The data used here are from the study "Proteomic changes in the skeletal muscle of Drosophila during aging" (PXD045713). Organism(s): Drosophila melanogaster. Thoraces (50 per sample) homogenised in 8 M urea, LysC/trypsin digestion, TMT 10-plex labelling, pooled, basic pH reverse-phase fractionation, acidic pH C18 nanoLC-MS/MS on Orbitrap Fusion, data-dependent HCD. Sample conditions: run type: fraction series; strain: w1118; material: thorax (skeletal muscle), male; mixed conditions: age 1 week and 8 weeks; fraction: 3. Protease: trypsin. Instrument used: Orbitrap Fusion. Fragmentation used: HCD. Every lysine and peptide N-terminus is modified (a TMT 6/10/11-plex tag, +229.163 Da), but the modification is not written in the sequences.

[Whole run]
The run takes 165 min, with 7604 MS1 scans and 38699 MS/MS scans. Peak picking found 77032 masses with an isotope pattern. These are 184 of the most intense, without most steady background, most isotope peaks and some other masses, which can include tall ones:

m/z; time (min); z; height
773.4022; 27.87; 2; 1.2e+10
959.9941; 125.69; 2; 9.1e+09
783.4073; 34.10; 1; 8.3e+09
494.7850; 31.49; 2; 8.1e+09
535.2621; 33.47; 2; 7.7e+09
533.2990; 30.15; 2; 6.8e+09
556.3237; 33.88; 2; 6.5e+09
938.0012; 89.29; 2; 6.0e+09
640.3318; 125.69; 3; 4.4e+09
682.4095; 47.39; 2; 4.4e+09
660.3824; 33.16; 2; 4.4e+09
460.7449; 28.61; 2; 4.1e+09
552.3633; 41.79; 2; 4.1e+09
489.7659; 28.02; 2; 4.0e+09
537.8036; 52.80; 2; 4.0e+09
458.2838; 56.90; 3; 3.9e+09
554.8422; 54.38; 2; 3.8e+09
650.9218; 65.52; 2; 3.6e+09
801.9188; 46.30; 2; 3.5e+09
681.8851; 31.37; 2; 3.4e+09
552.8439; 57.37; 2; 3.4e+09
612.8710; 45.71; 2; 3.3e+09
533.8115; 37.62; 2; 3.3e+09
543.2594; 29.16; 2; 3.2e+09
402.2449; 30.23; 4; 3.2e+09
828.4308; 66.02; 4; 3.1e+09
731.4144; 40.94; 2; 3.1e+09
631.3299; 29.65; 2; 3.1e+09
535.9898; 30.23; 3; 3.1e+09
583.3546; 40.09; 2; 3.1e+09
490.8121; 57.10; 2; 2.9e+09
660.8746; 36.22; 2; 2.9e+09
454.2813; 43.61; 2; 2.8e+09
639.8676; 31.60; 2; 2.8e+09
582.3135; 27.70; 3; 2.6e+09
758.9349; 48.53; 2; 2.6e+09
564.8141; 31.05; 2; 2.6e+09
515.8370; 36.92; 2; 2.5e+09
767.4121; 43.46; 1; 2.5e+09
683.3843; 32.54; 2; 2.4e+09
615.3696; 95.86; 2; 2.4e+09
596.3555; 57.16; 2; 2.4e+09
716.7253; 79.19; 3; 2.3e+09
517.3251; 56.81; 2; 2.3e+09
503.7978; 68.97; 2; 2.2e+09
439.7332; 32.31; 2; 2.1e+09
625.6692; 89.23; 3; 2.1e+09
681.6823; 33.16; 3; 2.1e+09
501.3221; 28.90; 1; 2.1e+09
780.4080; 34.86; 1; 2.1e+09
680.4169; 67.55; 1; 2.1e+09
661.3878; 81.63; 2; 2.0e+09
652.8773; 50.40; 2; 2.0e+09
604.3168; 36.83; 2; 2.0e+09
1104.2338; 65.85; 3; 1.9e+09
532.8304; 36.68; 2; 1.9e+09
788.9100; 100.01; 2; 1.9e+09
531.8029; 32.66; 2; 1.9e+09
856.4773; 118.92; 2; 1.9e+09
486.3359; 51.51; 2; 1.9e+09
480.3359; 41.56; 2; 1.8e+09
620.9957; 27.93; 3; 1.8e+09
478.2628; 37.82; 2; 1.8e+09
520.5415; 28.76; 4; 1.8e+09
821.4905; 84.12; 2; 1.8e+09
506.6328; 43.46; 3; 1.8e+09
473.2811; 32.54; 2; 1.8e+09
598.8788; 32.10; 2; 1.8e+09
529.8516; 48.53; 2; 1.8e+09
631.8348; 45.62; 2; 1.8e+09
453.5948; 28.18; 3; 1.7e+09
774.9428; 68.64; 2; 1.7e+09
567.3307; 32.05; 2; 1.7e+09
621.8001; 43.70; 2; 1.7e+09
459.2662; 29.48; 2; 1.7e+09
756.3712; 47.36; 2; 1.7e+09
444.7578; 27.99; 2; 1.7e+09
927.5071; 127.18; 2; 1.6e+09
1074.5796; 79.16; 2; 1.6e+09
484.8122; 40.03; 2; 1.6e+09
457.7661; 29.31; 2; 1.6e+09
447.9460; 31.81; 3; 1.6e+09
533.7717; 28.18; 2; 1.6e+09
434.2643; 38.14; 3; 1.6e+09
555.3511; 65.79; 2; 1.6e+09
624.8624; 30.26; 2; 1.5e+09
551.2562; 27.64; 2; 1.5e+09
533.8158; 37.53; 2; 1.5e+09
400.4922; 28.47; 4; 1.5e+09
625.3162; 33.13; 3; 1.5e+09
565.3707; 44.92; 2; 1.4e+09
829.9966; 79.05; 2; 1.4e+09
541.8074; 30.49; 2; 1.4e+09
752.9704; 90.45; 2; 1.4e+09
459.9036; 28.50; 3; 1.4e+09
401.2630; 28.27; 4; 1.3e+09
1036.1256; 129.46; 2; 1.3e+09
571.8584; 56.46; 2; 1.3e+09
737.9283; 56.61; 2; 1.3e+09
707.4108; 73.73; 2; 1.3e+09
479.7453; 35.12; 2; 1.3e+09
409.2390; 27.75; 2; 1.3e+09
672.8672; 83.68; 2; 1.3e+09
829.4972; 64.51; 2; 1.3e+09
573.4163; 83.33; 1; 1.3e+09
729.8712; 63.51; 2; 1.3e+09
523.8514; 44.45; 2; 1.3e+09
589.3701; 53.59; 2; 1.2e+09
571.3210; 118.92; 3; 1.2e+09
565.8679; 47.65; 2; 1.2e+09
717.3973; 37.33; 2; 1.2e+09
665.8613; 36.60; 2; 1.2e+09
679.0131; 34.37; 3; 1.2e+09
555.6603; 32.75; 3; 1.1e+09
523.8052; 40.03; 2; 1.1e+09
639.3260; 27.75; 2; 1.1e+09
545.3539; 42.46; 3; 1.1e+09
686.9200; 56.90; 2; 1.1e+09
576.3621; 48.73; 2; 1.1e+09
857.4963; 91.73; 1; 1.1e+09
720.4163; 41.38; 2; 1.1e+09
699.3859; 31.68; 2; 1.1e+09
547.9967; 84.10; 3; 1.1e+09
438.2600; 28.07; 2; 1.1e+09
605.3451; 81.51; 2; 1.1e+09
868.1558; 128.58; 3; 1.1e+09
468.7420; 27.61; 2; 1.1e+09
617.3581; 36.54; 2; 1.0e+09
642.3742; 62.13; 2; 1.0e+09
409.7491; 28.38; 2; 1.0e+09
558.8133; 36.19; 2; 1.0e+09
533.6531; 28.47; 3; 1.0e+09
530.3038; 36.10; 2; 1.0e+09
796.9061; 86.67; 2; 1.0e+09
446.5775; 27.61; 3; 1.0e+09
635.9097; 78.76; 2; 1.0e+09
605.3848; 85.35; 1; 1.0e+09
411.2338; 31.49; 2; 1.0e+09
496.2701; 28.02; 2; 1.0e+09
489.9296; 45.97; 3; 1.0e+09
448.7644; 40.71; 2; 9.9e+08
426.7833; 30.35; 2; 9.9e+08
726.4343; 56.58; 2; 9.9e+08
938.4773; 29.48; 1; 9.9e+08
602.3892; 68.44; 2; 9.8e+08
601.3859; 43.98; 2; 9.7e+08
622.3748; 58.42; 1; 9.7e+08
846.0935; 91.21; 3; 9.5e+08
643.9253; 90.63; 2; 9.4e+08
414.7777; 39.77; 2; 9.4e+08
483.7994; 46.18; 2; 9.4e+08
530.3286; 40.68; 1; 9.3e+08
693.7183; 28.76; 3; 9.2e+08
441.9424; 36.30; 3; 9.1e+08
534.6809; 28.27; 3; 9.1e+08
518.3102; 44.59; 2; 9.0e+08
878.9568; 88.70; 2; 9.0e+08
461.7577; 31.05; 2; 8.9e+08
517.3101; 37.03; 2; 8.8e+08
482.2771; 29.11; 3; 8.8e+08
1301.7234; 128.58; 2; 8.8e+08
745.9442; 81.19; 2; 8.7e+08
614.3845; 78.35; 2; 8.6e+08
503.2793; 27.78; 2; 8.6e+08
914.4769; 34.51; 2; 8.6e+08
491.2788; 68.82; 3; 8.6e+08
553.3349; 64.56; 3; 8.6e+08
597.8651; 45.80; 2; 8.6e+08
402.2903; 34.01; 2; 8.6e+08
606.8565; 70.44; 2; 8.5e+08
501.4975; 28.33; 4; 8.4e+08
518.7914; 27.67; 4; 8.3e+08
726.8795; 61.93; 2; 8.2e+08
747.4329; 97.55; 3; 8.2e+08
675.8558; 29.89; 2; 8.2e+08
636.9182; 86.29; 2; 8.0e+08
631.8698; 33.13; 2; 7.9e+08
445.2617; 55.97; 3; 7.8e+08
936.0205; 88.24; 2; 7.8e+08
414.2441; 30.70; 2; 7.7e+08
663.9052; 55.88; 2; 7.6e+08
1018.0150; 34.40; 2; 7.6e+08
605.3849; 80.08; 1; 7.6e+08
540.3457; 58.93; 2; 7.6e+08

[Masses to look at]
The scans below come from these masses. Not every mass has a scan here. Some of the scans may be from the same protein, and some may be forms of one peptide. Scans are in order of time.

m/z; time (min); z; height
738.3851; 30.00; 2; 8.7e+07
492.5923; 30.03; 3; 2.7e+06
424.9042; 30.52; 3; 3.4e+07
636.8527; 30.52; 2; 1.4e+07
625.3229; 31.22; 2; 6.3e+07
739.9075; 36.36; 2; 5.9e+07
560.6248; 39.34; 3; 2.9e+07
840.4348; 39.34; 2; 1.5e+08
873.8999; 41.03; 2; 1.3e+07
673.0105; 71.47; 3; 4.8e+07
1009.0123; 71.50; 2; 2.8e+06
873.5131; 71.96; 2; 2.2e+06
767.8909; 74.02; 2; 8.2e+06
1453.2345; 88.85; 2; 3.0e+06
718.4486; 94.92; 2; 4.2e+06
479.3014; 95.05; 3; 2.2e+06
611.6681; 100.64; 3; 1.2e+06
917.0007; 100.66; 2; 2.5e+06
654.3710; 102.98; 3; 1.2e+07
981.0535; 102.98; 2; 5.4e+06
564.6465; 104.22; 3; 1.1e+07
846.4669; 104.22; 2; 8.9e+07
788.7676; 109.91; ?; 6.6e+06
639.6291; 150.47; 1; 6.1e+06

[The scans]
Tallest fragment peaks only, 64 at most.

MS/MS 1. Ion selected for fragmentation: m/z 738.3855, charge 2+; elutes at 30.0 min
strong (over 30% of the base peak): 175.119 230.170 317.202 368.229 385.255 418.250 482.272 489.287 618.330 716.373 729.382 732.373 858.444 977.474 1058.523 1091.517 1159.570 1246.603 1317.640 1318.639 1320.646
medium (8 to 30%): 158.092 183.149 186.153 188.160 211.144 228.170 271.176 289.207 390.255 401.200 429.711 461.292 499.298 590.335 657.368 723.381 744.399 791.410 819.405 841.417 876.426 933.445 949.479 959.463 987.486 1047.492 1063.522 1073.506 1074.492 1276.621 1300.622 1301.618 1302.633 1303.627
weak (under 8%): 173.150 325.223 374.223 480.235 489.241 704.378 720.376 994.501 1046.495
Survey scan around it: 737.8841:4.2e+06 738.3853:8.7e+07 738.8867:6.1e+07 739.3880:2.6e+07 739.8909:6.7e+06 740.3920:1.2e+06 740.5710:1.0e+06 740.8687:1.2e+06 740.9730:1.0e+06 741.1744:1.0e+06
First choice: STAENSGTNPLR
Certainty: near certain
Fragment assignments: 158.092 is y1-NH3, 175.119 is y1, 183.149 is internal-PL-CO, 211.144 is internal-PL, 230.170 is tag ion, 271.176 is y2-NH3, 289.207 is a1, 317.202 is b1, 368.229 is y3-NH3, 385.255 is y3, 390.255 is a2, 418.250 is b2, 461.292 is a3, 482.272 is y4-NH3, 489.287 is b3, 499.298 is y4, 590.335 is a4, 618.330 is b4, 657.368 is y6, 704.378 is a5, 729.382 is precursor-H2O++, 732.373 is b5, 744.399 is y7, 791.410 is a6, 819.405 is b6, 841.417 is y8-NH3, 858.444 is y8, 876.426 is b7, 949.479 is a8, 959.463 is b8-H2O, 977.474 is b8, 987.486 is y9, 1058.523 is y10, 1063.522 is a9, 1073.506 is b9-H2O, 1074.492 is b9-NH3, 1091.517 is b9, 1159.570 is y11

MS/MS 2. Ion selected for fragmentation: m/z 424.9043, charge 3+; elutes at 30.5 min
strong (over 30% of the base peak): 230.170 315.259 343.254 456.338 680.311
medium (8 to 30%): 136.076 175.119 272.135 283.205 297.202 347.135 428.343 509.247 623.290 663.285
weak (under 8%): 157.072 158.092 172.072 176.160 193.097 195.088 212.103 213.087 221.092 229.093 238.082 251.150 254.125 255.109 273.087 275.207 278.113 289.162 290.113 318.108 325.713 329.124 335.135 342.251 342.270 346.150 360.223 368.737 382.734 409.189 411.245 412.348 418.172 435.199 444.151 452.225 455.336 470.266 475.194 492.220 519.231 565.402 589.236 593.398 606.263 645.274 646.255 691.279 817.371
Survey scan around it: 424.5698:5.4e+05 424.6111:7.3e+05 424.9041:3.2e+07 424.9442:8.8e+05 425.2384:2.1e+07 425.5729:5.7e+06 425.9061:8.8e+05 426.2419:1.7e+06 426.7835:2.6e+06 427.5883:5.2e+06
First choice: LLHGNGYNR
Certainty: near certain
Fragment assignments: 136.076 is imm. Y, 158.092 is y1-NH3, 172.072 is internal-GN, 175.119 is y1, 193.097 is internal-GY-CO, 195.088 is internal-HG, 221.092 is internal-GY, 229.093 is internal-GNG, 230.170 is tag ion, 251.150 is internal-LH, 272.135 is y2-NH3, 278.113 is internal-YN, 289.162 is y2, 297.202 is b3++, 315.259 is a1, 325.713 is b4++, 335.135 is internal-NGY, 343.254 is b1, 382.734 is b5++, 409.189 is y7++, 411.245 is b6++, 428.343 is a2, 435.199 is y3-NH3, 452.225 is y3, 456.338 is b2, 492.220 is y4-NH3, 509.247 is y4, 565.402 is a3, 593.398 is b3, 606.263 is y5-NH3, 623.290 is y5, 663.285 is y6-NH3, 680.311 is y6, 817.371 is y7

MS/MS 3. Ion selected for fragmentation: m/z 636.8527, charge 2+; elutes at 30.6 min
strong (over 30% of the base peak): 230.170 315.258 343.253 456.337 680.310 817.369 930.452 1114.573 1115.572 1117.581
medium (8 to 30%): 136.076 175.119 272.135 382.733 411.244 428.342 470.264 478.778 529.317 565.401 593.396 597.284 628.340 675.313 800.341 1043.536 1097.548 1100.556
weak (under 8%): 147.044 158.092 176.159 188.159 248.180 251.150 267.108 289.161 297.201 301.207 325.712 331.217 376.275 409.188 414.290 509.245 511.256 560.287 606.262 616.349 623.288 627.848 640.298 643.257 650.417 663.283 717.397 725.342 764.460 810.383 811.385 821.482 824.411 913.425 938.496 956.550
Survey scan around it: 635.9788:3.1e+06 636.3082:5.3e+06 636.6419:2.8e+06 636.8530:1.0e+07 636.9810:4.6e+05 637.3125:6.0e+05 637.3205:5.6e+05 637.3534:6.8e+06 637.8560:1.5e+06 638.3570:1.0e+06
The same neutral mass as scan 2, in a different charge state and at about the same time. Shared peaks include that scan's b6++, y1, y2, y4, y5, y6, y7 and y7++.
First choice: LLHGNGYNR
Certainty: near certain
Fragment assignments: 136.076 is imm. Y, 158.092 is y1-NH3, 175.119 is y1, 230.170 is tag ion, 251.150 is internal-LH, 272.135 is y2-NH3, 289.161 is y2, 315.258 is a1, 325.712 is b4++, 343.253 is b1, 382.733 is b5++, 409.188 is y7++, 411.244 is b6++, 428.342 is a2, 456.337 is b2, 509.245 is y4, 565.401 is a3, 593.396 is b3, 606.262 is y5-NH3, 623.288 is y5, 627.848 is precursor-H2O++, 628.340 is precursor-NH3++, 650.417 is b4, 663.283 is y6-NH3, 680.310 is y6, 764.460 is b5, 800.341 is y7-NH3, 817.369 is y7, 821.482 is b6, 913.425 is y8-NH3, 930.452 is y8

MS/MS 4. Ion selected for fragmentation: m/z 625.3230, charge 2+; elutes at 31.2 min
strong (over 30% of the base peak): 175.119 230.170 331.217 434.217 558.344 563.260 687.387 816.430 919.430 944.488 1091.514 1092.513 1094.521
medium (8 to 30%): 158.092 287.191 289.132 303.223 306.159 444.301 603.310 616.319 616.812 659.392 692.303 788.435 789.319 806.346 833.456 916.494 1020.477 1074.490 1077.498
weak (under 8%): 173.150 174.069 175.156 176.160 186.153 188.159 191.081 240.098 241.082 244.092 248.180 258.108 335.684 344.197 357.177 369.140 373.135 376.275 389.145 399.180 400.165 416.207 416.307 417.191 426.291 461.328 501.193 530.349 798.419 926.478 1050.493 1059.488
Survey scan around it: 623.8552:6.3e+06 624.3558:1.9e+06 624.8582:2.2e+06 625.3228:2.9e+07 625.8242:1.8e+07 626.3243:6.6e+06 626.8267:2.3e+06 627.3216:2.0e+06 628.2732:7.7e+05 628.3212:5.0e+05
First choice: TLNEEQMR
Certainty: near certain
Fragment assignments: 158.092 is y1-NH3, 175.119 is y1, 230.170 is tag ion, 240.098 is internal-EQ-H2O, 244.092 is internal-NE, 258.108 is internal-EQ, 289.132 is y2-NH3, 303.223 is a1, 306.159 is y2, 331.217 is b1, 357.177 is internal-LNE, 373.135 is internal-NEE, 389.145 is internal-EQM, 416.207 is y3-H2O, 416.307 is a2, 417.191 is y3-NH3, 426.291 is b2-H2O, 434.217 is y3, 444.301 is b2, 501.193 is internal-NEEQ, 530.349 is a3, 558.344 is b3, 563.260 is y4, 616.319 is precursor-H2O++, 616.812 is precursor-NH3++, 659.392 is a4, 687.387 is b4, 692.303 is y5, 788.435 is a5, 789.319 is y6-NH3, 798.419 is b5-H2O, 806.346 is y6, 816.430 is b5, 916.494 is a6, 919.430 is y7, 926.478 is b6-H2O, 944.488 is b6

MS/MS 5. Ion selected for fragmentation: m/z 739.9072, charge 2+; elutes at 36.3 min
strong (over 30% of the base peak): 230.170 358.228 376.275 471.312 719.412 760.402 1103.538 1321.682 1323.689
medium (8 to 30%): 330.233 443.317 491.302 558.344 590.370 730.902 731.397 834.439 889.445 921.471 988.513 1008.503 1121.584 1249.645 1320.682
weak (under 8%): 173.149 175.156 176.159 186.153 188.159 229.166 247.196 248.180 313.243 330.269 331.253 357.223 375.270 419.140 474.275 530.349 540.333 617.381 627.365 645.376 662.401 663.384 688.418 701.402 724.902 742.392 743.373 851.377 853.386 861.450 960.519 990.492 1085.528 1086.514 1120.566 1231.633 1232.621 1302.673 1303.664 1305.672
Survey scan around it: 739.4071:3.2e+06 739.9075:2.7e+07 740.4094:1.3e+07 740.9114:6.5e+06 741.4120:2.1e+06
First choice: QLSSDEVDK
Certainty: near certain
Fragment assignments: 230.170 is tag ion, 330.233 is a1, 358.228 is b1, 376.275 is y1, 419.140 is internal-SSDE, 443.317 is a2, 471.312 is b2, 474.275 is y2-NH3, 491.302 is y2, 530.349 is a3, 540.333 is b3-H2O, 558.344 is b3, 590.370 is y3, 617.381 is a4, 627.365 is b4-H2O, 645.376 is b4, 701.402 is y4-H2O, 719.412 is y4, 730.902 is precursor-H2O++, 731.397 is precursor-NH3++, 742.392 is b5-H2O, 743.373 is b5-NH3, 760.402 is b5, 834.439 is y5, 861.450 is a6, 889.445 is b6, 921.471 is y6, 960.519 is a7, 988.513 is b7, 990.492 is y7-H2O, 1008.503 is y7, 1085.528 is b8-H2O, 1086.514 is b8-NH3, 1103.538 is b8, 1121.584 is y8

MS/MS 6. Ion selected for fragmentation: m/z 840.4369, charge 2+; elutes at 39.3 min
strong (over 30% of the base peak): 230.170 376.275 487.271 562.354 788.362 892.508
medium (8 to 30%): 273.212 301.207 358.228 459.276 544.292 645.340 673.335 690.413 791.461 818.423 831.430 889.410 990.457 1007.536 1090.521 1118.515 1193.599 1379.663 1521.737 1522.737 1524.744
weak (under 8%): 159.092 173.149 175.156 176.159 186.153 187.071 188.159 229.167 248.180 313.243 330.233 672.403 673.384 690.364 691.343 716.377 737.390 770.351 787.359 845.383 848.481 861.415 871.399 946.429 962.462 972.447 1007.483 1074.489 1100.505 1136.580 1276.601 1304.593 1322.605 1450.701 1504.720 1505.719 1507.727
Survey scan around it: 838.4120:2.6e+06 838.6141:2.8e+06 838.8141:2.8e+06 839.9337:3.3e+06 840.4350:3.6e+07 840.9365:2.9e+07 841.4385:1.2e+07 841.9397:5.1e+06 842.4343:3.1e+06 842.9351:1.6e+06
First choice: AGEGEDTTQWK
Certainty: near certain
Fragment assignments: 159.092 is imm. W, 187.071 is internal-GE, 230.170 is tag ion, 273.212 is a1, 301.207 is b1, 330.233 is a2, 358.228 is b2, 376.275 is y1, 459.276 is a3, 487.271 is b3, 544.292 is b4, 562.354 is y2, 645.340 is a5, 672.403 is y3-H2O, 673.335 is b5, 673.384 is y3-NH3, 690.413 is y3, 770.351 is b6-H2O, 788.362 is b6, 791.461 is y4, 831.430 is precursor-H2O++, 861.415 is a7, 871.399 is b7-H2O, 889.410 is b7, 892.508 is y5, 962.462 is a8, 972.447 is b8-H2O, 990.457 is b8, 1007.536 is y6, 1090.521 is a9, 1100.505 is b9-H2O, 1118.515 is b9, 1136.580 is y7, 1193.599 is y8, 1276.601 is a10, 1304.593 is b10, 1379.663 is y10

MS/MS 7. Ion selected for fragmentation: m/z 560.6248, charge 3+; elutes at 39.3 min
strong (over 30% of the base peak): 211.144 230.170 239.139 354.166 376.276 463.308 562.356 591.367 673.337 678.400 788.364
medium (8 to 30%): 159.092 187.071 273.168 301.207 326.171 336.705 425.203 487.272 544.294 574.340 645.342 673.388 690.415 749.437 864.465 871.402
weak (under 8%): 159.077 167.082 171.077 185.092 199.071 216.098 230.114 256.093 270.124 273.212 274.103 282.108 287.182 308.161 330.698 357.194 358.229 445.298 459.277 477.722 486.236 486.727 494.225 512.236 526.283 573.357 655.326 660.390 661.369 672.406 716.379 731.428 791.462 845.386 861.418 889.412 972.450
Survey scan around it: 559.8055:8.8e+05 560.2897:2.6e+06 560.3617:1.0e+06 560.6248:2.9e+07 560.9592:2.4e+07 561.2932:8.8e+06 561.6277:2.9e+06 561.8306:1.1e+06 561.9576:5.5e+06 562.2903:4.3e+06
Same neutral mass as scan 6, in a different charge state and at about the same time. The peaks in common include scan 6's b4, b5, b6, b7, y1, y2, y3 and y4.
First choice: AGEGEDTTQWK
Certainty: near certain
Fragment assignments: 159.092 is imm. W, 230.170 is tag ion, 273.168 is y2-NH3++, 273.212 is a1, 301.207 is b1, 358.229 is b2, 376.276 is y1, 459.277 is a3, 487.272 is b3, 526.283 is b4-H2O, 544.294 is b4, 562.356 is y2, 645.342 is a5, 655.326 is b5-H2O, 672.406 is y3-H2O, 673.337 is b5, 673.388 is y3-NH3, 690.415 is y3, 788.364 is b6, 791.462 is y4, 861.418 is a7, 871.402 is b7-H2O, 889.412 is b7, 972.450 is b8-H2O

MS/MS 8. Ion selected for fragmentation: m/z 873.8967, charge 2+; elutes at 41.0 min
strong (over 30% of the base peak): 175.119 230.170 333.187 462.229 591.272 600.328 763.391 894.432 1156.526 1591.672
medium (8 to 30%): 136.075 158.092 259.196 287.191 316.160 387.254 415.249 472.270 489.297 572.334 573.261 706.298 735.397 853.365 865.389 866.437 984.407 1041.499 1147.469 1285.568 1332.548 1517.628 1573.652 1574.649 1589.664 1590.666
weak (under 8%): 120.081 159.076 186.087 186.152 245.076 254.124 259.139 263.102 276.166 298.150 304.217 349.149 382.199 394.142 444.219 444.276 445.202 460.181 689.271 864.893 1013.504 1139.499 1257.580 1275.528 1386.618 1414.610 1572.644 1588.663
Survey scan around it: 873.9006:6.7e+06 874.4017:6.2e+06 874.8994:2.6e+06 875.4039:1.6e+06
First choice: GQGQYMFDEEGTR
Certainty: near certain
Fragment assignments: 120.081 is imm. F, 136.075 is imm. Y, 158.092 is y1-NH3, 159.076 is internal-GT, 175.119 is y1, 186.087 is internal-QG, 230.170 is tag ion, 245.076 is internal-DE, 259.139 is y2-NH3, 259.196 is a1, 263.102 is internal-FD, 276.166 is y2, 287.191 is b1, 316.160 is y3-NH3, 333.187 is y3, 349.149 is internal-GQY, 387.254 is a2, 394.142 is internal-MFD, 415.249 is b2, 444.219 is y4-H2O, 444.276 is a3, 445.202 is y4-NH3, 462.229 is y4, 472.270 is b3, 572.334 is a4, 573.261 is y5-H2O, 591.272 is y5, 600.328 is b4, 689.271 is y6-NH3, 706.298 is y6, 735.397 is a5, 763.391 is b5, 853.365 is y7, 864.893 is precursor-H2O++, 865.389 is precursor-NH3++, 866.437 is a6, 894.432 is b6, 984.407 is y8, 1013.504 is a7, 1041.499 is b7, 1139.499 is b8-NH3, 1147.469 is y9, 1156.526 is b8, 1257.580 is a9, 1275.528 is y10, 1285.568 is b9, 1332.548 is y11, 1386.618 is a10, 1414.610 is b10

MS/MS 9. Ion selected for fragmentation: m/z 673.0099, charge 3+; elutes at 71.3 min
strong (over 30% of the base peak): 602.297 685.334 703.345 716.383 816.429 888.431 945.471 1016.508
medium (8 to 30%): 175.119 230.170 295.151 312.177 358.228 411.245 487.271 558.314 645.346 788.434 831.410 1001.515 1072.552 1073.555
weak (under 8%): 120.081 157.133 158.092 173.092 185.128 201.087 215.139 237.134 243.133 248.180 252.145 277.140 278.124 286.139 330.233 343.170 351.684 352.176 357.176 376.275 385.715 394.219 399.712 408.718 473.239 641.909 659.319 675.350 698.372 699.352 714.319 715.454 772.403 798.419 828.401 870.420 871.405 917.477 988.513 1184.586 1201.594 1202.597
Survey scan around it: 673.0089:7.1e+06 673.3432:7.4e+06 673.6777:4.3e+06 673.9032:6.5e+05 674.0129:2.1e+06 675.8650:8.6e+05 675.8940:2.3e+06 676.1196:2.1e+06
First choice: QEDTLEALGDASFVHR
Certainty: near certain
Fragment assignments: 120.081 is imm. F, 157.133 is internal-AL-CO, 158.092 is y1-NH3, 173.092 is internal-EA-CO, 175.119 is y1, 185.128 is internal-AL, 201.087 is internal-EA, 215.139 is internal-TL, 230.170 is tag ion, 237.134 is internal-VH, 243.133 is internal-LE, 286.139 is internal-LGD, 295.151 is y2-NH3, 312.177 is y2, 330.233 is a1, 357.176 is internal-ALGD, 358.228 is b1, 394.219 is y3-NH3, 411.245 is y3, 487.271 is b2, 558.314 is y4, 602.297 is b3, 645.346 is y5, 675.350 is a4, 685.334 is b4-H2O, 698.372 is y6-H2O, 699.352 is y6-NH3, 703.345 is b4, 716.383 is y6, 788.434 is a5, 798.419 is b5-H2O, 816.429 is b5, 831.410 is y7, 870.420 is y8-H2O, 871.405 is y8-NH3, 888.431 is y8, 917.477 is a6, 945.471 is b6, 988.513 is a7, 1001.515 is y9, 1016.508 is b7, 1072.552 is y10, 1073.555 is y10 M+1, 1201.594 is y11, 1202.597 is y11 M+1

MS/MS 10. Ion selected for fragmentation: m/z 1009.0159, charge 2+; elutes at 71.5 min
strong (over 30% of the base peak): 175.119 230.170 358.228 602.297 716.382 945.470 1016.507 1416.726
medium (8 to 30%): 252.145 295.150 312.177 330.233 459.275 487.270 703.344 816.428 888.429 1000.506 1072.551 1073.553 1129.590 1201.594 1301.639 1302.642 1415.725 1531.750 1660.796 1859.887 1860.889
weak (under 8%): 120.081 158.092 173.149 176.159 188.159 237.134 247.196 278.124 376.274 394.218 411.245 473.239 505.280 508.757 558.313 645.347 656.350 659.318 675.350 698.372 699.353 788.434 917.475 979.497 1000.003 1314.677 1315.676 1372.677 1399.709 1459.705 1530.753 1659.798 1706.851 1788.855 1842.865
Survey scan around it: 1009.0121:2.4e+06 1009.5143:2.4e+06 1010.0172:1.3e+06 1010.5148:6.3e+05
The same neutral mass as scan 9, in a different charge state and at about the same time. The peaks in common include scan 9's y2, y3, y4, y5, y6, y8, y10 and y11.
First choice: QEDTLEALGDASFVHR
Certainty: near certain
Fragment assignments: 120.081 is imm. F, 158.092 is y1-NH3, 175.119 is y1, 230.170 is tag ion, 237.134 is internal-VH, 295.150 is y2-NH3, 312.177 is y2, 330.233 is a1, 358.228 is b1, 394.218 is y3-NH3, 411.245 is y3, 459.275 is a2, 487.270 is b2, 558.313 is y4, 602.297 is b3, 645.347 is y5, 675.350 is a4, 698.372 is y6-H2O, 699.353 is y6-NH3, 703.344 is b4, 716.382 is y6, 788.434 is a5, 816.428 is b5, 888.429 is y8, 917.475 is a6, 945.470 is b6, 1000.003 is precursor-H2O++, 1000.506 is precursor-NH3++, 1016.507 is b7, 1072.551 is y10, 1073.553 is y10 M+1, 1129.590 is b8, 1201.594 is y11, 1301.639 is b10, 1302.642 is b10 M+1, 1314.677 is y12, 1315.676 is y12 M+1, 1372.677 is b11, 1415.725 is y13, 1416.726 is y13 M+1, 1459.705 is b12, 1530.753 is y14, 1531.750 is y14 M+1, 1659.798 is y15, 1660.796 is y15 M+1

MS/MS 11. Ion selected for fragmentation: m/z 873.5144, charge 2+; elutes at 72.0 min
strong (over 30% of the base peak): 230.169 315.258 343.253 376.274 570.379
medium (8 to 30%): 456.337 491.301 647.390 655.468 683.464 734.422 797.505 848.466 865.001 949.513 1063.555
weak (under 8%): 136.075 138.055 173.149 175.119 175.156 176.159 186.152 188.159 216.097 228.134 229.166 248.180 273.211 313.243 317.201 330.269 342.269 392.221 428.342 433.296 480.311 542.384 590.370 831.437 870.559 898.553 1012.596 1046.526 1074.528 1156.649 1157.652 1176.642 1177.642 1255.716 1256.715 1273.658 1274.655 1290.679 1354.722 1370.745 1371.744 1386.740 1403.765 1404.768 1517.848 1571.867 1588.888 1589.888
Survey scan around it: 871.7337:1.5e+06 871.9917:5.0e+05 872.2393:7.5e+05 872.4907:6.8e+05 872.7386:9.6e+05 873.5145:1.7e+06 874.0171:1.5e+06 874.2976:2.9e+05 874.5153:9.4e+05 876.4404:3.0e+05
First choice: IININTNSGVDK
Certainty: near certain
Fragment assignments: 216.097 is internal-NT, 228.134 is internal-IN, 230.169 is tag ion, 315.258 is a1, 343.253 is b1, 376.274 is y1, 428.342 is a2, 456.337 is b2, 491.301 is y2, 542.384 is a3, 570.379 is b3, 590.370 is y3, 647.390 is y4, 655.468 is a4, 683.464 is b4, 734.422 is y5, 797.505 is b5, 831.437 is y6-NH3, 848.466 is y6, 865.001 is precursor-NH3++, 870.559 is a6, 898.553 is b6, 949.513 is y7, 1012.596 is b7, 1046.526 is y8-NH3, 1063.555 is y8, 1156.649 is b9, 1157.652 is b9 M+1, 1176.642 is y9, 1177.642 is y9 M+1, 1255.716 is b10, 1256.715 is b10 M+1, 1273.658 is y10-NH3, 1274.655 is y10-NH3 M+1, 1290.679 is y10, 1370.745 is b11, 1386.740 is y11-NH3, 1403.765 is y11, 1404.768 is y11 M+1

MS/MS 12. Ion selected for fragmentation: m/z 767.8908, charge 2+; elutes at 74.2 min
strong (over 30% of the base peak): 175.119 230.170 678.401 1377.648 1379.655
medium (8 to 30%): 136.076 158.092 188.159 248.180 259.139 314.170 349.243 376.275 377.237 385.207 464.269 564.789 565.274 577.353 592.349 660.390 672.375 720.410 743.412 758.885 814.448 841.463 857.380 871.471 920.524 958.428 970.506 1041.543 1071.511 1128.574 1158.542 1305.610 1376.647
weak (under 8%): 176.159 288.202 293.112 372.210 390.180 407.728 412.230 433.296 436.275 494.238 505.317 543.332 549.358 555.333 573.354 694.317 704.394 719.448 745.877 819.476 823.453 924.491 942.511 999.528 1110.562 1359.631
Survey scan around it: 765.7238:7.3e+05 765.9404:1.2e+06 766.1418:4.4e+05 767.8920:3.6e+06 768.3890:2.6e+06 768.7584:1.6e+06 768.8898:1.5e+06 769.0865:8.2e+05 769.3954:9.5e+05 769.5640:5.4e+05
First choice: FSLTYEASMTR
Certainty: near certain
Fragment assignments: 136.076 is imm. Y, 158.092 is y1-NH3, 175.119 is y1, 230.170 is tag ion, 259.139 is y2-NH3, 293.112 is internal-YE, 349.243 is a1, 377.237 is b1, 390.180 is y3-NH3, 436.275 is a2, 464.269 is b2, 494.238 is y4, 549.358 is a3, 565.274 is y5, 577.353 is b3, 660.390 is b4-H2O, 678.401 is b4, 694.317 is y6, 758.885 is precursor-H2O++, 823.453 is b5-H2O, 841.463 is b5, 857.380 is y7, 942.511 is a6, 958.428 is y8, 970.506 is b6, 1041.543 is b7, 1071.511 is y9, 1110.562 is b8-H2O, 1128.574 is b8, 1158.542 is y10
Apparently also in the isolation window: EAIEAAGQEAAITVQSEK, 3+, precursor 768.42. Ions: 376.275 is y1, 505.317 is y2, 543.332 is b3, 592.349 is y3, 672.375 is b4, 720.410 is y4, 743.412 is b5, 814.448 is b6, 819.476 is y5, 871.471 is b7, 920.524 is y6, 999.528 is b8

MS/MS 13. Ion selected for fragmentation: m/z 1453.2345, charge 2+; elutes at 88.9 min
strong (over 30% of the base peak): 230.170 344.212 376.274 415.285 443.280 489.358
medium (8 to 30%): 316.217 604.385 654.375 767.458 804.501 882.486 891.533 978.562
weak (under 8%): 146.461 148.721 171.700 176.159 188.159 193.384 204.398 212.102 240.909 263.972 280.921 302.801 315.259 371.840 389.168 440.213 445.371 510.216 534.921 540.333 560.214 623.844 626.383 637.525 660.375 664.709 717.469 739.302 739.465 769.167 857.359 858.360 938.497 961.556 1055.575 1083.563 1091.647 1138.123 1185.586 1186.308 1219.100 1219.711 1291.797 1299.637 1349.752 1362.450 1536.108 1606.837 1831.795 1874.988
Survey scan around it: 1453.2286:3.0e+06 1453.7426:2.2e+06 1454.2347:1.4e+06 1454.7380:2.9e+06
First choice: NVPNLDSNTDEEEQLSSSIDLK
Certainty: near certain
Fragment assignments: 212.102 is internal-PN, 230.170 is tag ion, 316.217 is a1, 344.212 is b1, 376.274 is y1, 415.285 is a2, 440.213 is internal-PNLD, 443.280 is b2, 489.358 is y2, 540.333 is b3, 604.385 is y3, 626.383 is a4, 654.375 is b4, 717.469 is y4, 739.465 is a5, 767.458 is b5, 804.501 is y5, 882.486 is b6, 891.533 is y6, 978.562 is y7, 1083.563 is b8, 1091.647 is y8, 1219.711 is y9, 1299.637 is b10, 1606.837 is y12

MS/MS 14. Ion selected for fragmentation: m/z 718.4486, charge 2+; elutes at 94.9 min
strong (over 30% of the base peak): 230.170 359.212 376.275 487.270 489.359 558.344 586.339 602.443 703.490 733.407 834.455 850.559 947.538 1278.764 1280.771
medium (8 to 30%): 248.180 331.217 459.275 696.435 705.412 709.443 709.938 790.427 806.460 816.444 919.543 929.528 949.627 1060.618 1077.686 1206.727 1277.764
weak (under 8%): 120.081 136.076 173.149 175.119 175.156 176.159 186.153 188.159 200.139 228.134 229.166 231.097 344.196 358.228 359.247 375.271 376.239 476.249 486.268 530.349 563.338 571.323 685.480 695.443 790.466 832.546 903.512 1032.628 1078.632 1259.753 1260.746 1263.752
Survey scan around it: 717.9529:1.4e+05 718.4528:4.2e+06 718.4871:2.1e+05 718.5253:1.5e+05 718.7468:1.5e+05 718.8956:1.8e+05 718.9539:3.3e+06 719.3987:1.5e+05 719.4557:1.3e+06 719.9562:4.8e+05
First choice: EQVFTLIK
Certainty: near certain
Fragment assignments: 120.081 is imm. F, 200.139 is internal-QV-CO, 228.134 is internal-QV, 230.170 is tag ion, 331.217 is a1, 359.212 is b1, 359.247 is y1-NH3, 376.275 is y1, 459.275 is a2, 476.249 is internal-QVFT, 487.270 is b2, 489.359 is y2, 558.344 is a3, 586.339 is b3, 602.443 is y3, 685.480 is y4-H2O, 703.490 is y4, 705.412 is a4, 709.443 is precursor-H2O++, 709.938 is precursor-NH3++, 733.407 is b4, 806.460 is a5, 816.444 is b5-H2O, 832.546 is y5-H2O, 834.455 is b5, 850.559 is y5, 919.543 is a6, 929.528 is b6-H2O, 947.538 is b6, 949.627 is y6, 1032.628 is a7, 1060.618 is b7, 1077.686 is y7

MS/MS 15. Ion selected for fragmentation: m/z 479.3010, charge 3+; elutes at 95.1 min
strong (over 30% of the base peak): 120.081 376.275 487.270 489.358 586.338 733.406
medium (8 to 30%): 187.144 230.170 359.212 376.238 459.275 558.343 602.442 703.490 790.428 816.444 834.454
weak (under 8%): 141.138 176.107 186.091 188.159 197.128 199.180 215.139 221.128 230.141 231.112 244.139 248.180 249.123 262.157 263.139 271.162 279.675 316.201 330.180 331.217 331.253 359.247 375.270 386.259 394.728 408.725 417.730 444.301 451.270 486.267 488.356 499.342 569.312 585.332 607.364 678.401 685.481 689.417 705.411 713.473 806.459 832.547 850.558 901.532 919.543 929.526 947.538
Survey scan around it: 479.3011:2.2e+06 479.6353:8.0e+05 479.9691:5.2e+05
Same neutral mass as scan 14, in a different charge state and at about the same time. Recurring here: that scan's b4, b5, b6, y1, y2, y3, y4 and y5.
First choice: EQVFTLIK
Certainty: near certain
Fragment assignments: 120.081 is imm. F, 187.144 is internal-TL-CO, 197.128 is internal-TL-H2O, 215.139 is internal-TL, 221.128 is internal-FT-CO, 230.170 is tag ion, 231.112 is internal-FT-H2O, 249.123 is internal-FT, 331.217 is a1, 359.212 is b1, 359.247 is y1-NH3, 376.275 is y1, 459.275 is a2, 487.270 is b2, 489.358 is y2, 558.343 is a3, 569.312 is b3-NH3, 586.338 is b3, 602.442 is y3, 685.481 is y4-H2O, 703.490 is y4, 705.411 is a4, 733.406 is b4, 806.459 is a5, 816.444 is b5-H2O, 832.547 is y5-H2O, 834.454 is b5, 850.558 is y5, 919.543 is a6, 929.526 is b6-H2O, 947.538 is b6

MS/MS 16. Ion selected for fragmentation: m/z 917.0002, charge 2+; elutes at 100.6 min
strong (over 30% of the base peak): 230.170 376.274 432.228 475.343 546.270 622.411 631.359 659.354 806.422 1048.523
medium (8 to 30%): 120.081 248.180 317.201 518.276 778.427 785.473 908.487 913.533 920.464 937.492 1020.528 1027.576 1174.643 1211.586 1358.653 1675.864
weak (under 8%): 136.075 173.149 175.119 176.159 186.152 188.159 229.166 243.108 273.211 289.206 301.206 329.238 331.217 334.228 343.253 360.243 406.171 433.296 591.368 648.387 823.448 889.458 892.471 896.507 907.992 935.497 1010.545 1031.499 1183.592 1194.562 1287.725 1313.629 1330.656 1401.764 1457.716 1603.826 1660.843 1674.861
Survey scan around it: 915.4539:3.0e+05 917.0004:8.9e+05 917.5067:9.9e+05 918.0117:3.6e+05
First choice: SDNLFNQYFVK
Certainty: near certain
Fragment assignments: 120.081 is imm. F, 136.075 is imm. Y, 230.170 is tag ion, 243.108 is internal-NQ, 289.206 is a1, 317.201 is b1, 376.274 is y1, 406.171 is internal-NQY, 432.228 is b2, 475.343 is y2, 518.276 is a3, 546.270 is b3, 622.411 is y3, 631.359 is a4, 659.354 is b4, 778.427 is a5, 785.473 is y4, 806.422 is b5, 892.471 is a6, 896.507 is y5-NH3, 907.992 is precursor-H2O++, 908.487 is precursor-NH3++, 913.533 is y5, 920.464 is b6, 1010.545 is y6-NH3, 1020.528 is a7, 1027.576 is y6, 1031.499 is b7-NH3, 1048.523 is b7, 1174.643 is y7, 1183.592 is a8, 1194.562 is b8-NH3, 1211.586 is b8, 1287.725 is y8, 1330.656 is a9, 1358.653 is b9, 1401.764 is y9, 1457.716 is b10

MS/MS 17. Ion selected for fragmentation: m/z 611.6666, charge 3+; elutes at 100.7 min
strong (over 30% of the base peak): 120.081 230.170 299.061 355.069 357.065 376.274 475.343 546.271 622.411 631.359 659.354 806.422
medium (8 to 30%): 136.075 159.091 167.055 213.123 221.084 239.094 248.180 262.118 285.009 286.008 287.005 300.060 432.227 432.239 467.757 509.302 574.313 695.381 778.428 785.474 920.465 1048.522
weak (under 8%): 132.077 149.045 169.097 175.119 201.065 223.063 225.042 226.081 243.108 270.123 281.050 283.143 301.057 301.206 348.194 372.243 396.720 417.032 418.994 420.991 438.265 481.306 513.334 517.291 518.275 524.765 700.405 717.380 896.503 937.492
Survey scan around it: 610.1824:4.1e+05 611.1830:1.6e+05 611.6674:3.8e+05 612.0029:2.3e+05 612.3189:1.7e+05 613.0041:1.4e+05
The same neutral mass as scan 16, in a different charge state and at about the same time. Recurring here: scan 16's b4, b5, b6, b7, y1, y2, y3 and y4.
First choice: SDNLFNQYFVK
Certainty: near certain
Fragment assignments: 120.081 is imm. F, 136.075 is imm. Y, 230.170 is tag ion, 243.108 is internal-NQ, 262.118 is internal-FN, 376.274 is y1, 432.227 is b2, 475.343 is y2, 518.275 is a3, 546.271 is b3, 622.411 is y3, 631.359 is a4, 659.354 is b4, 778.428 is a5, 785.474 is y4, 806.422 is b5, 896.503 is y5-NH3, 920.465 is b6, 1048.522 is b7

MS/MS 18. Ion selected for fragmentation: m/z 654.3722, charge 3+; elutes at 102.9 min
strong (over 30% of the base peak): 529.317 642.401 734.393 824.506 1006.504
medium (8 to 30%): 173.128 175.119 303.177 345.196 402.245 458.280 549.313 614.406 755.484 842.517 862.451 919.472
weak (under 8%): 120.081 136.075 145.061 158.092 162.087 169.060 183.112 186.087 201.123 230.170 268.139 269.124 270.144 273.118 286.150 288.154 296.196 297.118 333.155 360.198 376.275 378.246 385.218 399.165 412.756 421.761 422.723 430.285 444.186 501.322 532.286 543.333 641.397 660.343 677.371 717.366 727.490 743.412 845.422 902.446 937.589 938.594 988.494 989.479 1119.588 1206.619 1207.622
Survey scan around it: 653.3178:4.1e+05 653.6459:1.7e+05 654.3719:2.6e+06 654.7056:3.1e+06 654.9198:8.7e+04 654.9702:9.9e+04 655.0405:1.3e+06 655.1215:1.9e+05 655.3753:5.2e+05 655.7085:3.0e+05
First choice: DLALISLSGQGQFVQR
Certainty: near certain
Fragment assignments: 120.081 is imm. F, 145.061 is internal-SG, 158.092 is y1-NH3, 173.128 is internal-IS-CO, 175.119 is y1, 183.112 is internal-IS-H2O, 186.087 is internal-GQ, 201.123 is internal-IS, 230.170 is tag ion, 270.144 is internal-SLS-H2O, 273.118 is internal-SGQ, 286.150 is y2-NH3, 288.154 is internal-SLS, 303.177 is y2, 333.155 is internal-GQF, 345.196 is b1, 385.218 is y3-NH3, 402.245 is y3, 430.285 is a2, 458.280 is b2, 501.322 is a3, 529.317 is b3, 532.286 is y4-NH3, 549.313 is y4, 614.406 is a4, 642.401 is b4, 660.343 is y5-NH3, 677.371 is y5, 717.366 is y6-NH3, 727.490 is a5, 734.393 is y6, 743.412 is y14-H2O++, 755.484 is b5, 824.506 is b6-H2O, 842.517 is b6, 845.422 is y7-NH3, 862.451 is y7, 902.446 is y8-NH3, 919.472 is y8, 937.589 is b7-H2O, 938.594 is b7-H2O M+1, 988.494 is y9-H2O, 989.479 is y9-NH3, 1006.504 is y9, 1119.588 is y10, 1206.619 is y11, 1207.622 is y11 M+1

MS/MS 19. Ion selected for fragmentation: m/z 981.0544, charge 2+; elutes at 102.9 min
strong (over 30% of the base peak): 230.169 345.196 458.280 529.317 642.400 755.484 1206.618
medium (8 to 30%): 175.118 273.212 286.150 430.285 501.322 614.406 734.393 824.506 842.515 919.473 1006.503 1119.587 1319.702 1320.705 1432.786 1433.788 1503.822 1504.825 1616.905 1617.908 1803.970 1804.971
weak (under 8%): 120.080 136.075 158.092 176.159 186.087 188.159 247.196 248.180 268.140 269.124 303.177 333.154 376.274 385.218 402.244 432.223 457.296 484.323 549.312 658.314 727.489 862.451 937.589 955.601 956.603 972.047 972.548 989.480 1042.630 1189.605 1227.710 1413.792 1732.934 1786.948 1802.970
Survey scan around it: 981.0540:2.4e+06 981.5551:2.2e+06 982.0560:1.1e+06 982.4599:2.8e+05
Same neutral mass as scan 18, in a different charge state and at about the same time. The peaks in common include that scan's y3, y4, y6, y7, y8, y9, y10 and y11.
First choice: DLALISLSGQGQFVQR
Certainty: near certain
Fragment assignments: 120.080 is imm. F, 158.092 is y1-NH3, 175.118 is y1, 186.087 is internal-GQ, 230.169 is tag ion, 286.150 is y2-NH3, 303.177 is y2, 333.154 is internal-GQF, 345.196 is b1, 385.218 is y3-NH3, 402.244 is y3, 430.285 is a2, 432.223 is internal-GQFV, 458.280 is b2, 501.322 is a3, 529.317 is b3, 549.312 is y4, 614.406 is a4, 642.400 is b4, 727.489 is a5, 734.393 is y6, 755.484 is b5, 824.506 is b6-H2O, 842.515 is b6, 862.451 is y7, 919.473 is y8, 937.589 is b7-H2O, 955.601 is b7, 956.603 is b7 M+1, 972.047 is precursor-H2O++, 989.480 is y9-NH3, 1006.503 is y9, 1042.630 is b8, 1119.587 is y10, 1206.618 is y11, 1227.710 is b10, 1319.702 is y12, 1320.705 is y12 M+1, 1432.786 is y13, 1503.822 is y14, 1504.825 is y14 M+1, 1616.905 is y15, 1617.908 is y15 M+1

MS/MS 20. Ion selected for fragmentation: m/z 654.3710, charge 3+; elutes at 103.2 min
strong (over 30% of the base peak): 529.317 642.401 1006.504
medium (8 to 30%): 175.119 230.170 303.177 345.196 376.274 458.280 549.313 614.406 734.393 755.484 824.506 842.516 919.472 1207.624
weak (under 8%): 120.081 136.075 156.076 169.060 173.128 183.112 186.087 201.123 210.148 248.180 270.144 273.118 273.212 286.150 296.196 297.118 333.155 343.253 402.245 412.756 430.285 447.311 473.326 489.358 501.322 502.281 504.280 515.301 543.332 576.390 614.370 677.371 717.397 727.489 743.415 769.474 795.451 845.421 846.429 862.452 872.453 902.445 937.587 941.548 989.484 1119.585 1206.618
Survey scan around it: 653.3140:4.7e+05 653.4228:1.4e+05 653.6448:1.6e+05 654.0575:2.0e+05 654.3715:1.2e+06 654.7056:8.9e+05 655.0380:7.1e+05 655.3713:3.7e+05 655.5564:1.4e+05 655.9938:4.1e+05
Same neutral mass as scan 19, at another charge and at about the same time. The peaks in common include that scan's y3, y4, y6, y7, y8, y9, y10 and y11.
First choice: DLALISLSGQGQFVQR
Certainty: near certain
Fragment assignments: 120.081 is imm. F, 173.128 is internal-IS-CO, 175.119 is y1, 183.112 is internal-IS-H2O, 186.087 is internal-GQ, 201.123 is internal-IS, 230.170 is tag ion, 273.118 is internal-SGQ, 286.150 is y2-NH3, 303.177 is y2, 333.155 is internal-GQF, 345.196 is b1, 402.245 is y3, 430.285 is a2, 458.280 is b2, 501.322 is a3, 529.317 is b3, 549.313 is y4, 614.406 is a4, 642.401 is b4, 677.371 is y5, 727.489 is a5, 734.393 is y6, 743.415 is y14-H2O++, 755.484 is b5, 824.506 is b6-H2O, 842.516 is b6, 845.421 is y7-NH3, 862.452 is y7, 902.445 is y8-NH3, 919.472 is y8, 937.587 is b7-H2O, 989.484 is y9-NH3, 1006.504 is y9, 1119.585 is y10, 1206.618 is y11, 1207.624 is y11 M+1

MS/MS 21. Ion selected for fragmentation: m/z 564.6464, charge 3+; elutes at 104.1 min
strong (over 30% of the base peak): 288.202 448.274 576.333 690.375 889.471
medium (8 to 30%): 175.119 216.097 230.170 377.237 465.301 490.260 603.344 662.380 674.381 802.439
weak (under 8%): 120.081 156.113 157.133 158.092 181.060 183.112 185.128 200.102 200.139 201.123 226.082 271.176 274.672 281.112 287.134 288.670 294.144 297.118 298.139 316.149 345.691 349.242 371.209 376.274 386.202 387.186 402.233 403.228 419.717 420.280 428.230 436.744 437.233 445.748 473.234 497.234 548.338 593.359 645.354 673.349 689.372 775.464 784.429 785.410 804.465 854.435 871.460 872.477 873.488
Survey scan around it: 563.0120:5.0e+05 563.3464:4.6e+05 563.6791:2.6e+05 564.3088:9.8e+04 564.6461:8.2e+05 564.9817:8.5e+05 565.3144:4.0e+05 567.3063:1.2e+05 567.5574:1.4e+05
First choice: FAQNISQALSDIR
Certainty: near certain
Fragment assignments: 120.081 is imm. F, 157.133 is internal-AL-CO, 158.092 is y1-NH3, 175.119 is y1, 183.112 is internal-IS-H2O, 185.128 is internal-AL, 200.102 is internal-AQ, 201.123 is internal-IS, 216.097 is internal-SQ, 230.170 is tag ion, 271.176 is y2-NH3, 287.134 is internal-SQA, 288.202 is y2, 298.139 is internal-LSD-H2O, 316.149 is internal-LSD, 349.242 is a1, 377.237 is b1, 386.202 is y3-NH3, 387.186 is internal-ALSD, 403.228 is y3, 420.280 is a2, 448.274 is b2, 473.234 is y4-NH3, 490.260 is y4, 548.338 is a3, 576.333 is b3, 603.344 is y5, 662.380 is a4, 673.349 is b4-NH3, 674.381 is y6, 690.375 is b4, 784.429 is y7-H2O, 785.410 is y7-NH3, 802.439 is y7, 871.460 is y8-H2O, 872.477 is b6-H2O, 873.488 is b6-H2O M+1, 889.471 is y8

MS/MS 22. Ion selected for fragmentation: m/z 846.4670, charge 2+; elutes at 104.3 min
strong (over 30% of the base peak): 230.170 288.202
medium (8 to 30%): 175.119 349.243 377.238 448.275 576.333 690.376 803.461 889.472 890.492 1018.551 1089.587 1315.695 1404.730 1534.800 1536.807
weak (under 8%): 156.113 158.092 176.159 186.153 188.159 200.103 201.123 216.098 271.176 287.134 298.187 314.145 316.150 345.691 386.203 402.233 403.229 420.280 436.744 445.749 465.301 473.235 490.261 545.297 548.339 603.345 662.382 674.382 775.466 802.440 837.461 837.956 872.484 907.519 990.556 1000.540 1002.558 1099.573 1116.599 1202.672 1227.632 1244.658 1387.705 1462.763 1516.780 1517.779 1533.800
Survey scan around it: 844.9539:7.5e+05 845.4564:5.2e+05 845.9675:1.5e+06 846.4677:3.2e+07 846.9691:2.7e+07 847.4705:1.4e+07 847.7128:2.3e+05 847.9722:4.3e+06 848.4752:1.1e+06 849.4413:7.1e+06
The same neutral mass as scan 21, at another charge and at about the same time. Shared peaks include that scan's y1, y2, y3, y4, y5, y6, y7 and y8.
First choice: FAQNISQALSDIR
Certainty: near certain
Fragment assignments: 158.092 is y1-NH3, 175.119 is y1, 200.103 is internal-AQ, 201.123 is internal-IS, 216.098 is internal-SQ, 230.170 is tag ion, 271.176 is y2-NH3, 287.134 is internal-SQA, 288.202 is y2, 314.145 is internal-AQN, 316.150 is internal-LSD, 349.243 is a1, 377.238 is b1, 386.203 is y3-NH3, 403.229 is y3, 420.280 is a2, 448.275 is b2, 473.235 is y4-NH3, 490.261 is y4, 548.339 is a3, 576.333 is b3, 603.345 is y5, 662.382 is a4, 674.382 is y6, 690.376 is b4, 775.466 is a5, 802.440 is y7, 803.461 is b5, 837.461 is precursor-H2O++, 837.956 is precursor-NH3++, 872.484 is b6-H2O, 889.472 is y8, 890.492 is b6, 990.556 is a7, 1000.540 is b7-H2O, 1002.558 is y9, 1018.551 is b7, 1089.587 is b8, 1099.573 is y10-NH3, 1116.599 is y10, 1202.672 is b9, 1227.632 is y11-NH3, 1244.658 is y11, 1315.695 is y12, 1387.705 is b11-NH3, 1404.730 is b11

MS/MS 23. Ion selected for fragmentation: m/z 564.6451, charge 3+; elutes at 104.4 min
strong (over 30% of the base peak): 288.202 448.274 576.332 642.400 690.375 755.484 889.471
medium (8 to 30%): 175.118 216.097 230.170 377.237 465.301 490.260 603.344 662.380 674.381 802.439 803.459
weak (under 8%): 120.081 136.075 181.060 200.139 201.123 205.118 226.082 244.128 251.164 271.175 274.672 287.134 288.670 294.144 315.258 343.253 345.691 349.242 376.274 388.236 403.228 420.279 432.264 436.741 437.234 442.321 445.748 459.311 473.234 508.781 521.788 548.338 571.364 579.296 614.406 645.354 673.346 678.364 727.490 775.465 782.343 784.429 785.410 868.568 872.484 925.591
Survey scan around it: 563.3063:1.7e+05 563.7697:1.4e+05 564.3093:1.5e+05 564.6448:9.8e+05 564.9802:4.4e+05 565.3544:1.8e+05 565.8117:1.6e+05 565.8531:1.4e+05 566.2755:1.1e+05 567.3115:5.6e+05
The same precursor as scan 21 and at about the same time. Shared peaks include that scan's y1, y2, y3, y4, y5, y6, y7 and y8.
First choice: FAQNISQALSDIR
Certainty: near certain
Fragment assignments: 120.081 is imm. F, 175.118 is y1, 201.123 is internal-IS, 216.097 is internal-SQ, 230.170 is tag ion, 271.175 is y2-NH3, 287.134 is internal-SQA, 288.202 is y2, 349.242 is a1, 377.237 is b1, 403.228 is y3, 420.279 is a2, 448.274 is b2, 473.234 is y4-NH3, 490.260 is y4, 548.338 is a3, 576.332 is b3, 603.344 is y5, 662.380 is a4, 673.346 is b4-NH3, 674.381 is y6, 690.375 is b4, 775.465 is a5, 784.429 is y7-H2O, 785.410 is y7-NH3, 802.439 is y7, 803.459 is b5, 872.484 is b6-H2O, 889.471 is y8

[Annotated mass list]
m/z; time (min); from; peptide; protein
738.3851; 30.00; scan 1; STAENSGTNPLR; Fitm2
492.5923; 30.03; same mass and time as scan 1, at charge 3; STAENSGTNPLR; Fitm2
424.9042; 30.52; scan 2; LLHGNGYNR; whd
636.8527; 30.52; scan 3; LLHGNGYNR; whd
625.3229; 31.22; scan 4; TLNEEQMR; Fitm2
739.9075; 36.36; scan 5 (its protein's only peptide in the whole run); QLSSDEVDK; MICU3 (rests on one peptide)
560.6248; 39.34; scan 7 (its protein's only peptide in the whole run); AGEGEDTTQWK; vig (rests on one peptide)
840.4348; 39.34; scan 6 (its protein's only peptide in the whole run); AGEGEDTTQWK; vig (rests on one peptide)
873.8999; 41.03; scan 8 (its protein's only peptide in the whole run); GQGQYMFDEEGTR; CG8745 (rests on one peptide)
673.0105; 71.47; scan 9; QEDTLEALGDASFVHR; if
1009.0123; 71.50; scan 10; QEDTLEALGDASFVHR; if
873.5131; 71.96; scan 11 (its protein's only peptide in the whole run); IININTNSGVDK; hyd (rests on one peptide)
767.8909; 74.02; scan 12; FSLTYEASMTR; whd
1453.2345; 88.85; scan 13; NVPNLDSNTDEEEQLSSSIDLK; Kap-alpha3
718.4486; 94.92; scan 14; EQVFTLIK; Kap-alpha3
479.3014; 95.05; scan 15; EQVFTLIK; Kap-alpha3
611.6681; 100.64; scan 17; SDNLFNQYFVK; Fitm2
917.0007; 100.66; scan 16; SDNLFNQYFVK; Fitm2
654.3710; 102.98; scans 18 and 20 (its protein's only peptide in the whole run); DLALISLSGQGQFVQR; EG:152A3.5 protein (Fbgn0003116;pn protein) (O18399) (rests on one peptide)
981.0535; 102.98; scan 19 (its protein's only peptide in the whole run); DLALISLSGQGQFVQR; EG:152A3.5 protein (Fbgn0003116;pn protein) (O18399) (rests on one peptide)
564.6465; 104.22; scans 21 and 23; FAQNISQALSDIR; whd
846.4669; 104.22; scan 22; FAQNISQALSDIR; whd
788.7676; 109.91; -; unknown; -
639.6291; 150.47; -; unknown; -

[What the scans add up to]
- Scans 1, 4, 16 and 17: 3 peptides of Acyl-coenzyme A diphosphatase FITM2 (Fitm2, Q9VRJ2). These scans cover residues 103-113 and 236-255 of its 423 residues.
- Scans 2, 3, 12, 21, 22 and 23: 3 peptides of carnitine O-palmitoyltransferase (whd, Q9V3K9). These scans cover residues 441-449, 582-592 and 747-759 of its 782 residues.
- Scans 13, 14 and 15: 2 peptides of Karyopherin alpha 3 (Kap-alpha3, O76522). These scans cover residues 47-68 and 397-404 of its 514 residues.